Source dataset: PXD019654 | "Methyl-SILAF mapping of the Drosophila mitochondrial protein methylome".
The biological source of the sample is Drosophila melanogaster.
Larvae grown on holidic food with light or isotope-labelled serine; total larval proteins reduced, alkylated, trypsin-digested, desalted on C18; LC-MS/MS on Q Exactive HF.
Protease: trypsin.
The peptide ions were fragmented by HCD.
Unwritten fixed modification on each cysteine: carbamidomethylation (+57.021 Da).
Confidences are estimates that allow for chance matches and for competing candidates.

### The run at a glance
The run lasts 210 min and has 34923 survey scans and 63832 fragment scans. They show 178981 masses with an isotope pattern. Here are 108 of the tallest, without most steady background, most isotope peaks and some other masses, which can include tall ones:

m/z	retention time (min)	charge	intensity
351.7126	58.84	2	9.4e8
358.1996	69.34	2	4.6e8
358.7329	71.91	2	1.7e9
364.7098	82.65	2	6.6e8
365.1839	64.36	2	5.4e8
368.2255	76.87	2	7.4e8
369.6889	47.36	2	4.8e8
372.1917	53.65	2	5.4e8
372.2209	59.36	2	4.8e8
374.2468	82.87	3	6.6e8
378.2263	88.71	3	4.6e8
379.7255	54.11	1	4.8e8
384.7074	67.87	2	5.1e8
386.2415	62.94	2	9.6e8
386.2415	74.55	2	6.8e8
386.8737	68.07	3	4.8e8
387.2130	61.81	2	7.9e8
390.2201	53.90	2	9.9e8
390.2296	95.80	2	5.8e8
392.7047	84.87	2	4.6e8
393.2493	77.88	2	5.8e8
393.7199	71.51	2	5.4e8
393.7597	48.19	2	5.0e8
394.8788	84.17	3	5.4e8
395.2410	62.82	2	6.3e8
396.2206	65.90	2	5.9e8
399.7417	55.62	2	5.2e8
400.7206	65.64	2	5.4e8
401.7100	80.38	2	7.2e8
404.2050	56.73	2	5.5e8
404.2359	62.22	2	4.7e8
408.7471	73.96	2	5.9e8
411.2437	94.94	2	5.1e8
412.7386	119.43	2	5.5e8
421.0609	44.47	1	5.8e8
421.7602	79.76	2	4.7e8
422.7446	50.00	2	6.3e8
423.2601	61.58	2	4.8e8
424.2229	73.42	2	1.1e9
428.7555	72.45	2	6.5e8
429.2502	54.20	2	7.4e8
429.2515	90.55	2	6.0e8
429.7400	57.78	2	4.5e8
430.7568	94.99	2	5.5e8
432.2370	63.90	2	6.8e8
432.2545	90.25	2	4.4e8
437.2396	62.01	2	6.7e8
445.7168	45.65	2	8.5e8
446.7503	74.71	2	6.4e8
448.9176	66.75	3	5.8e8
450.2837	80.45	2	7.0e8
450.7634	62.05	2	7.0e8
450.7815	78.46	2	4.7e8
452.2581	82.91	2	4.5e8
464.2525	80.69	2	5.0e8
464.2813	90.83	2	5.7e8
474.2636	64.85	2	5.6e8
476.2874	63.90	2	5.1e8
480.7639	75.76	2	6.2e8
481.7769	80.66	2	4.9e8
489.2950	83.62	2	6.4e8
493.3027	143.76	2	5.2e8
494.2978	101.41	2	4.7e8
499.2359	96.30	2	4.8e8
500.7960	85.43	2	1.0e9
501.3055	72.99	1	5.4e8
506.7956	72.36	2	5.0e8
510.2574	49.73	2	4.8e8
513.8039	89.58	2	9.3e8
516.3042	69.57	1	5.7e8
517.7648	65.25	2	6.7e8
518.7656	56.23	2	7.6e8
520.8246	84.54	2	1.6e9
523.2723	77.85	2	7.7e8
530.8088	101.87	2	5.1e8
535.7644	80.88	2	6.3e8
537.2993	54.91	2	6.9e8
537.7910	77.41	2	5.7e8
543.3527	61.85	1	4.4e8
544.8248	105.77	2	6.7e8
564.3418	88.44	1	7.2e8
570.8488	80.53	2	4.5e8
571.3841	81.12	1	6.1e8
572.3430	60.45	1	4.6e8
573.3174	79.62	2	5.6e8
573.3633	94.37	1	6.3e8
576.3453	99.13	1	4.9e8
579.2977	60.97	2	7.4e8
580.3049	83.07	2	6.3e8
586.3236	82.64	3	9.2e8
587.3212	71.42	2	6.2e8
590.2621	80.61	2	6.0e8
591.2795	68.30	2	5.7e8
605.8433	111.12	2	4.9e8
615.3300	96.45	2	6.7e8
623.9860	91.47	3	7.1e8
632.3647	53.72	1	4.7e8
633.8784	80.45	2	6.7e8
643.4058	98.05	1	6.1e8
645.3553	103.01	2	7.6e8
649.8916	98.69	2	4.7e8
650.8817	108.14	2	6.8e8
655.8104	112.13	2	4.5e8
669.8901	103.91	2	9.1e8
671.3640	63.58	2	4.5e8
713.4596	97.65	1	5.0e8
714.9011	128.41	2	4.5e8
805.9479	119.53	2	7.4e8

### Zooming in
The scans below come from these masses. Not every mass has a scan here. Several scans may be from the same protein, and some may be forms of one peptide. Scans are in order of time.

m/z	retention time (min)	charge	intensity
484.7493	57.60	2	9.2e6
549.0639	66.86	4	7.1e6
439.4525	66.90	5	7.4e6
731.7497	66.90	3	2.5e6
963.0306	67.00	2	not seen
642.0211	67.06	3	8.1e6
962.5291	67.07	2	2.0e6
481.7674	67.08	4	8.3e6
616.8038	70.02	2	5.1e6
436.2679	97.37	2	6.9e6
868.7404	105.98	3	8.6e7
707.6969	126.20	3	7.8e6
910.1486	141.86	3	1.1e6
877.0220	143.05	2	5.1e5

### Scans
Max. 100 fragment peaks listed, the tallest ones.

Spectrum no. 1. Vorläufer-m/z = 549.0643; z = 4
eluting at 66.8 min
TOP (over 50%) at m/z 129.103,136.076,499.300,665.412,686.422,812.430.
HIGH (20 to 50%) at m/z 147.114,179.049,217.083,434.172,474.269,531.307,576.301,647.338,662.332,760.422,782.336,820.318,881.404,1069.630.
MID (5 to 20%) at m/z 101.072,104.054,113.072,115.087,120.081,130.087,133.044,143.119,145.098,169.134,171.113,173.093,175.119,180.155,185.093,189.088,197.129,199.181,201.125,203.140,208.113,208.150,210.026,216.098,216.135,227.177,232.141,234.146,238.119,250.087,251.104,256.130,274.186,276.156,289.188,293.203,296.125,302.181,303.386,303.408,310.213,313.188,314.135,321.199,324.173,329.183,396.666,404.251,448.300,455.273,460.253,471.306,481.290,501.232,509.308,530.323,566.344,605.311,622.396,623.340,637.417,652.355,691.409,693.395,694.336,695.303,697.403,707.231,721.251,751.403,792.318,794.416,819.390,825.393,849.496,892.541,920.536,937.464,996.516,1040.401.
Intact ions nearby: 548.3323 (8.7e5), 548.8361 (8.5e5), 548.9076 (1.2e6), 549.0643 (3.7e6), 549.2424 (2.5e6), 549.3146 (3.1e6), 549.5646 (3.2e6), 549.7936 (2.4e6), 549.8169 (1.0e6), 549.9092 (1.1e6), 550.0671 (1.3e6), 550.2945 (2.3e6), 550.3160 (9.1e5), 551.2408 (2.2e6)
Best match: LRGATPTDPSKPVLLAGDKEK
How sure: 99%
Peak labels: 129.103: y1-18 | 130.087: y1-17 | 147.114: y1 | 276.156: y2 | 296.125: int. PTD-18 | 310.213: int. PVL | 313.188: int. PSK | 314.135: int. PTD | 324.173: y6^2 | 404.251: y3 | 471.306: a5 | 481.290: b5-18 | 499.300: b5 | 509.308: int. PSKPV | 576.301: y5 | 622.396: int. PSKPVL | 647.338: y6 | 652.355: b13-17^2 | 691.409: y13^2 | 697.403: b7 | 760.422: y7 | 794.416: b8-18 | 812.430: b8 | 996.516: b10 | 1069.630: y10

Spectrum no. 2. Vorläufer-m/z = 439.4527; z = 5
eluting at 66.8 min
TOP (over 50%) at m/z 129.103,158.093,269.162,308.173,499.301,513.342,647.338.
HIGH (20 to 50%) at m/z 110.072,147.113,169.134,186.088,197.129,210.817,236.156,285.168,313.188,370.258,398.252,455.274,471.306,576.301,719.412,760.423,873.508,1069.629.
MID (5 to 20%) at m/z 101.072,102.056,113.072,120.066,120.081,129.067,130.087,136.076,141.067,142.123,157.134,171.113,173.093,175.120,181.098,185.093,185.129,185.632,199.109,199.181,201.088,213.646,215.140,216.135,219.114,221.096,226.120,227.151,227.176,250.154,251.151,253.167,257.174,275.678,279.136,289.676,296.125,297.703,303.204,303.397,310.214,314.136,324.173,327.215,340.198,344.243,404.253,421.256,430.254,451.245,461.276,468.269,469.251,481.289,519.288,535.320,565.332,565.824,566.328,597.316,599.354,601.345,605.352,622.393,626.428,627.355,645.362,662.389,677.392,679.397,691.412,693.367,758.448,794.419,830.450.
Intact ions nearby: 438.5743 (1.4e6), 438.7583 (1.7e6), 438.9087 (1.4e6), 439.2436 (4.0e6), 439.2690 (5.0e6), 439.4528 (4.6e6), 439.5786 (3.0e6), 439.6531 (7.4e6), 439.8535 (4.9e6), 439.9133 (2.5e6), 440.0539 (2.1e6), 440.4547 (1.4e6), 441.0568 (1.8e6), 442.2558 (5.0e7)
The same neutral mass as scan 1, in a different charge state and at about the same time. Shared peaks include scan 1's y1, y3, y5, y6, y6^2, y7, y10 and y13^2.
Best match: LRGATPTDPSKPVLLAGDKEK
How sure: 99%
Peak labels: 102.056: imm. E | 129.103: y1-18 | 130.087: y1-17 | 147.113: y1 | 250.154: b5^2 | 253.167: b2-17 | 285.168: int. RGA | 289.676: b6-18^2 | 296.125: int. PTD-18 | 310.214: int. PVL | 313.188: int. PSK | 314.136: int. PTD | 324.173: y6^2 | 327.215: b3 | 340.198: b7-18^2 | 370.258: a4 | 398.252: b4 | 404.253: y3 | 461.276: y13^3 | 471.306: a5 | 481.289: b5-18 | 499.301: b5 | 535.320: y10^2 | 576.301: y5 | 622.393: int. PSKPVL | 647.338: y6 | 679.397: b7-18 | 691.412: y13^2 | 760.423: y7 | 794.419: b8-18 | 873.508: y8 | 1069.629: y10

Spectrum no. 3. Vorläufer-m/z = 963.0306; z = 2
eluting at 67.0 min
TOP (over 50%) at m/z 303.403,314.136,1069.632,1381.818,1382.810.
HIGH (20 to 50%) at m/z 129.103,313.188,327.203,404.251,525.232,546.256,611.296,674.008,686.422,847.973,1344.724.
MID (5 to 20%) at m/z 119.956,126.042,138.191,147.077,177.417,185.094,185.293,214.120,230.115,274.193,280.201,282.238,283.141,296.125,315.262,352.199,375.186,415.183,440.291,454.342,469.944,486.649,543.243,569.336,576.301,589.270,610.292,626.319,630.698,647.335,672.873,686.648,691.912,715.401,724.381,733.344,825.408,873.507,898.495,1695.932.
Best match: GATPTDPSKPVLLAGDKEK with an M+1 precursor
How sure: 90%
Peak labels: 129.103: y1-18 | 230.115: b3 | 296.125: int. PTD-18 | 313.188: int. PSK | 314.136: int. PTD | 404.251: y3 | 415.183: int. TPTD | 525.232: b6-18 | 543.243: b6 | 576.301: y5 | 626.319: int. PTDPSK | 647.335: y6 | 847.973: y16^2 | 873.507: y8 | 898.495: y17^2 | 1069.632: y10 | 1381.818: y13 | 1382.810: y13 iso1

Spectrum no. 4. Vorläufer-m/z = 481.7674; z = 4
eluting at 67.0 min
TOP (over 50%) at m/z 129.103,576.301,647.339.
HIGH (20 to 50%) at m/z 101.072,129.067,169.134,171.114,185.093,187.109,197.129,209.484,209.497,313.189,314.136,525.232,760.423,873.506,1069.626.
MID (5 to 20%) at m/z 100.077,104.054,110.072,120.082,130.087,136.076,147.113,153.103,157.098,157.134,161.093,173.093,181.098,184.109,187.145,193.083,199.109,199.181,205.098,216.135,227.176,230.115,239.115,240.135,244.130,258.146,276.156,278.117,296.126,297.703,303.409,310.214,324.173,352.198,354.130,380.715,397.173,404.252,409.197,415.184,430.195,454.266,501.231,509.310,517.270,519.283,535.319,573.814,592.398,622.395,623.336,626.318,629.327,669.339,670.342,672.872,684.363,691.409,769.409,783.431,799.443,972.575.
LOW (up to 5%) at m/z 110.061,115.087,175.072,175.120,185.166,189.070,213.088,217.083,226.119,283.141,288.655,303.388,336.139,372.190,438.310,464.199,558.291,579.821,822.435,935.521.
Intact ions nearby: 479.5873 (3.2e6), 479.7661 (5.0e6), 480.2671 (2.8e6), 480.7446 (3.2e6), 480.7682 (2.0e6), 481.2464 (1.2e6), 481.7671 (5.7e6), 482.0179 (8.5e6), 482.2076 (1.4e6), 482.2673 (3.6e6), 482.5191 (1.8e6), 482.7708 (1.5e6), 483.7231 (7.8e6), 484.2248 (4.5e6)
Compared with scan 2, the neutral mass is about 269.19 Da lighter. Shared peaks include scan 2's y5, y6, y6^2, y7, y8, y10, y10^2 and y13^2. Shifted by that mass: that scan's b4 to 129.067 (b2 here), b5 to 230.115 (b3 here).
Best match: GATPTDPSKPVLLAGDKEK
How sure: 99%
Peak labels: 101.072: a2 | 129.067: b2 | 129.103: y1-18 | 130.087: y1-17 | 147.113: y1 | 230.115: b3 | 258.146: y2-18 | 276.156: y2 | 288.655: y5^2 | 296.126: int. PTD-18 | 310.214: int. PVL | 313.189: int. PSK | 314.136: int. PTD | 324.173: y6^2 | 372.190: int. AGDK | 380.715: y7^2 | 404.252: y3 | 415.184: int. TPTD | 430.195: int. GDKE | 438.310: int. KPVL | 509.310: int. PSKPV | 517.270: b11-18^2 | 519.283: y4 | 525.232: b6-18 | 535.319: y10^2 | 558.291: y5-18 | 573.814: b12-18^2 | 576.301: y5 | 622.395: int. PSKPVL | 626.318: int. PTDPSK | 629.327: y6-18 | 647.339: y6 | 691.409: y13^2 | 760.423: y7 | 799.443: y15^2 | 873.506: y8 | 972.575: y9 | 1069.626: y10

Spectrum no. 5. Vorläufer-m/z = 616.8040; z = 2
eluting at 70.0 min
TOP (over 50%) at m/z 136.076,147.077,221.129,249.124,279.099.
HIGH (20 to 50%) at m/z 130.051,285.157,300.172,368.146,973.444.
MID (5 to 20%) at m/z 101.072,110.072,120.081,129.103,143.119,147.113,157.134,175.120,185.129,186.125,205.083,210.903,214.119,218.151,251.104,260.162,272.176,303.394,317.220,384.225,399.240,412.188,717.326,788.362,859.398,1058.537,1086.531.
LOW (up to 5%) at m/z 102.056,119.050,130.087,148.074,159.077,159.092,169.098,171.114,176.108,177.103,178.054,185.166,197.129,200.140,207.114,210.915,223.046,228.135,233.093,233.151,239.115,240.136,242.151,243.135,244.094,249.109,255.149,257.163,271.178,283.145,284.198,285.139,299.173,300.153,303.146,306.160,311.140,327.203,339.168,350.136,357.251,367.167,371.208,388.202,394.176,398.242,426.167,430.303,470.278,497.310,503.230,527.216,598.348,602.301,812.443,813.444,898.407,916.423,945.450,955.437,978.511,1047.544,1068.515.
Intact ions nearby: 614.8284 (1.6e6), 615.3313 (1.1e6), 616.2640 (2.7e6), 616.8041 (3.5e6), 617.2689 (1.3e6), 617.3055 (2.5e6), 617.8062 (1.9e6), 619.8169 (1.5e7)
Best match: KGMADVDAAGGIQ
How sure: 98%
Peak labels: 101.072: imm. Q | 130.051: y1-17 | 147.077: y1 | 169.098: b2-17 | 186.125: b2 | 228.135: int. GGI | 242.151: y2-18 | 243.135: y2-17 | 260.162: y2 | 299.173: y3-18 | 300.153: y3-17 | 388.202: b4 | 503.230: b5 | 602.301: b6 | 717.326: b7 | 788.362: b8 | 859.398: b9 | 898.407: b10-18 | 916.423: b10 | 945.450: a11 | 955.437: b11-18 | 973.444: b11 | 1058.537: a12 | 1068.515: b12-18 | 1086.531: b12

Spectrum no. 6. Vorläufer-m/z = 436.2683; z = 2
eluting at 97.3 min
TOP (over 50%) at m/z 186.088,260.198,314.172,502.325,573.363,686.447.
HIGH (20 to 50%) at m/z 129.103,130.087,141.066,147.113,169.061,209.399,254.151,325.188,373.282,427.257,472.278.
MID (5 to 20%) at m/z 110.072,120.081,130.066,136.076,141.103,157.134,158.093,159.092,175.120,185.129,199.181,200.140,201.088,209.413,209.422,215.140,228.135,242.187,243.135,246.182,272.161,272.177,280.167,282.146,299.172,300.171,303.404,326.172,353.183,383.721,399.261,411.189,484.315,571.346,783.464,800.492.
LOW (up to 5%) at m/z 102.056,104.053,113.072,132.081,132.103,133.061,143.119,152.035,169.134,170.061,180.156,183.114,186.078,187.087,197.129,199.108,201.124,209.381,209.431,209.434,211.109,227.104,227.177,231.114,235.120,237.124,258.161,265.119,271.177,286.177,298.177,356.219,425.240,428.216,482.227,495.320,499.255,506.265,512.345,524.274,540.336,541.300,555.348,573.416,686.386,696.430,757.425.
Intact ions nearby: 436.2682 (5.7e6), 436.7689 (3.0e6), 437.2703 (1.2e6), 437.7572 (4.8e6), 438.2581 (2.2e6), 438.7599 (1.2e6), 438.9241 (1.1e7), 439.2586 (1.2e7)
Best match: ANLAEILK
How sure: 99%
Peak labels: 102.056: imm. E | 129.103: y1-18 | 130.087: y1-17 | 147.113: y1 | 157.134: int. LA-28 | 158.093: a2 | 169.061: b2-17 | 185.129: int. LA | 186.088: b2 | 199.181: int. IL-28 | 200.140: int. NL-28 | 201.088: int. AE | 215.140: int. EI-28 | 227.177: int. IL | 228.135: int. NL | 242.187: y2-18 | 243.135: int. EI | 260.198: y2 | 271.177: a3 | 282.146: b3-17 | 299.172: b3 | 314.172: int. LAE | 353.183: b4-17 | 356.219: int. EIL | 373.282: y3 | 427.257: int. LAEI | 428.216: int. NLAE | 482.227: b5-17 | 484.315: y4-18 | 499.255: b5 | 502.325: y4 | 555.348: y5-18 | 573.363: y5 | 686.447: y6 | 783.464: y7-17 | 800.492: y7

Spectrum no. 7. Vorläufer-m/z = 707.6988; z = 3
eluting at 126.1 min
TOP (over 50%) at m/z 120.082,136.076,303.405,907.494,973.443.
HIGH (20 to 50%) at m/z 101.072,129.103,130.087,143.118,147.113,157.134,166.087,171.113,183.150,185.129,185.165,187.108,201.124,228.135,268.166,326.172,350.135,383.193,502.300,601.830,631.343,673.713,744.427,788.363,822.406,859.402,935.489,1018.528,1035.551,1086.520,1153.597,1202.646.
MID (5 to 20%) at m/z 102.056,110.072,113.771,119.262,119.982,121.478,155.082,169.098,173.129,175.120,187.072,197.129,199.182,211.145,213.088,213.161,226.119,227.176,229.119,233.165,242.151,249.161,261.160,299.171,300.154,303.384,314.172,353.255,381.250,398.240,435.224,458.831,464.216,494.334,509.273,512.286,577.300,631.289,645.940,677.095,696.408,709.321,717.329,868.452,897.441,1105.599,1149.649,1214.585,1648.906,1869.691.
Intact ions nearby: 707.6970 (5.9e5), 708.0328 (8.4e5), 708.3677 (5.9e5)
Against scan 5, this peptide measures about 888.48 Da heavier. Shared peaks include scan 5's b7, b8, b9, b11 and b12. Shifted by that mass: scan 5's y1 to 1035.551 (y8 here).
Best match: KGMADVDAAGGIQYLENQLK
How sure: 99%
Peak labels: 101.072: imm. Q | 102.056: imm. E | 129.103: y1-18 | 130.087: y1-17 | 136.076: imm. Y | 147.113: y1 | 169.098: b2-17 | 228.135: int. GGI | 299.171: int. GIQ | 502.300: y4 | 509.273: y8-18^2 | 631.343: y5 | 717.329: b7 | 744.427: y6 | 788.363: b8 | 859.402: b9 | 907.494: y7 | 973.443: b11 | 1018.528: y8-17 | 1035.551: y8 | 1086.520: b12 | 1214.585: b13

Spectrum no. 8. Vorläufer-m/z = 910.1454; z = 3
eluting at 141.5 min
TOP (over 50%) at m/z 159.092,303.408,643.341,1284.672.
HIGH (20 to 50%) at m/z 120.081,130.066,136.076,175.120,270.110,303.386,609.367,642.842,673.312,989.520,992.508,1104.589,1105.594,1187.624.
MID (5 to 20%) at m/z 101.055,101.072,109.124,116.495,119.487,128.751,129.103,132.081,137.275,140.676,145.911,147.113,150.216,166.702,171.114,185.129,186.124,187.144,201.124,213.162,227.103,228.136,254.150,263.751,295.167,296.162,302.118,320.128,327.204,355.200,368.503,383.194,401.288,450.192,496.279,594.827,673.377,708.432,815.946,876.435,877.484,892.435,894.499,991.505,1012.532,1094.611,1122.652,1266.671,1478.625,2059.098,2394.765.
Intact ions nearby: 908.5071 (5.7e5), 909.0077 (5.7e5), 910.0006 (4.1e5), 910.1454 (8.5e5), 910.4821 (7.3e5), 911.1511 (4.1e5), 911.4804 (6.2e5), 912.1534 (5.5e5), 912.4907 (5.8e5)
Best match: VTPGDIILVEGYWPPTIGDEISLDK with an M+1 precursor
How sure: 90%
Peak labels: 129.103: y1-18 | 136.076: imm. Y | 147.113: y1 | 159.092: imm. W | 201.124: b2 | 270.110: int. PGD | 296.162: int. PPT | 327.204: a4 | 355.200: b4 | 383.194: int. PGDI | 496.279: int. PGDII | 609.367: int. PGDIIL | 642.842: y12^2 | 643.341: y12^2 iso1 | 876.435: y8 | 989.520: y9 | 1094.611: b11 | 1187.624: y11 | 1266.671: y12-18 | 1284.672: y12

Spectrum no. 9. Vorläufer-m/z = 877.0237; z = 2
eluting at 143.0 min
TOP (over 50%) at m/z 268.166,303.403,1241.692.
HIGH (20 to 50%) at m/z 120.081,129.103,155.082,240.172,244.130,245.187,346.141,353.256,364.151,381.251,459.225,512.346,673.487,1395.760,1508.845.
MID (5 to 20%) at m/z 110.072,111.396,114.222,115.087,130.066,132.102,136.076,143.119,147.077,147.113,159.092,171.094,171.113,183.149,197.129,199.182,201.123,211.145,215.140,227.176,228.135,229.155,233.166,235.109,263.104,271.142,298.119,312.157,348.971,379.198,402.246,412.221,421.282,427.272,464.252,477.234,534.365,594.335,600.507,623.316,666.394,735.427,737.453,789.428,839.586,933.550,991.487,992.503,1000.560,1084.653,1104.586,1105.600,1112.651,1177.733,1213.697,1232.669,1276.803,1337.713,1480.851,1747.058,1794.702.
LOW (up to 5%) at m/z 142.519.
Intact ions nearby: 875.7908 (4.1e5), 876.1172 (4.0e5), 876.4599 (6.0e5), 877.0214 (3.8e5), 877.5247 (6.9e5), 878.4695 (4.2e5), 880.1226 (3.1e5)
Best match: DFTLVGRPILEPGLIL
How sure: 99%
Peak labels: 120.081: imm. F | 132.102: y1 | 227.176: y2-18 | 235.109: a2 | 245.187: y2 | 263.104: b2 | 268.166: int. PGL | 346.141: b3-18 | 364.151: b3 | 381.251: int. PGLI | 459.225: b4-18 | 477.234: b4 | 512.346: y5 | 737.453: y14-17^2 | 789.428: b7 | 1084.653: a10 | 1112.651: b10 | 1177.733: y11 | 1213.697: a11 | 1241.692: b11 | 1276.803: y12 | 1395.760: b13 | 1480.851: a14 | 1508.845: b14

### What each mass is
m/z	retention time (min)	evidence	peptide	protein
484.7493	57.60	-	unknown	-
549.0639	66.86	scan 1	LRGATPTDPSKPVLLAGDKEK	FI03684p (B5RIN9)
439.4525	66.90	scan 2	LRGATPTDPSKPVLLAGDKEK	FI03684p (B5RIN9)
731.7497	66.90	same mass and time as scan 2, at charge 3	LRGATPTDPSKPVLLAGDKEK	FI03684p (B5RIN9)
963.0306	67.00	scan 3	GATPTDPSKPVLLAGDKEK with an M+1 precursor	FI03684p (B5RIN9)
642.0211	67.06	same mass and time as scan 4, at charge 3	GATPTDPSKPVLLAGDKEK	FI03684p (B5RIN9)
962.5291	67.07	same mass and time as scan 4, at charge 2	GATPTDPSKPVLLAGDKEK	FI03684p (B5RIN9)
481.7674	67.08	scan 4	GATPTDPSKPVLLAGDKEK	FI03684p (B5RIN9)
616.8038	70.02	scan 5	KGMADVDAAGGIQ	FI03684p (B5RIN9)
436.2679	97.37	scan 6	ANLAEILK	FI03684p (B5RIN9)
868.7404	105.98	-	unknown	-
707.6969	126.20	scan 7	KGMADVDAAGGIQYLENQLK	FI03684p (B5RIN9)
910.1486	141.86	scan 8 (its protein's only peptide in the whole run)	VTPGDIILVEGYWPPTIGDEISLDK with an M+1 precursor	mRpL21 (rests on one peptide)
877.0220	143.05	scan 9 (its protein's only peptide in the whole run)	DFTLVGRPILEPGLIL	mRpL21 (rests on one peptide)

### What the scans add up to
- Scans 1, 2, 3, 4, 5, 6 and 7: 5 peptides of FI03684p (CG10512-RA, B5RIN9). These scans cover residues 446-486 and 489-496 of its 503 residues.
- Scans 8 and 9: 2 peptides of Large ribosomal subunit protein bL21m (mRpL21, Q9VVX4). These scans cover residues 91-115 and 123-138 of its 201 residues.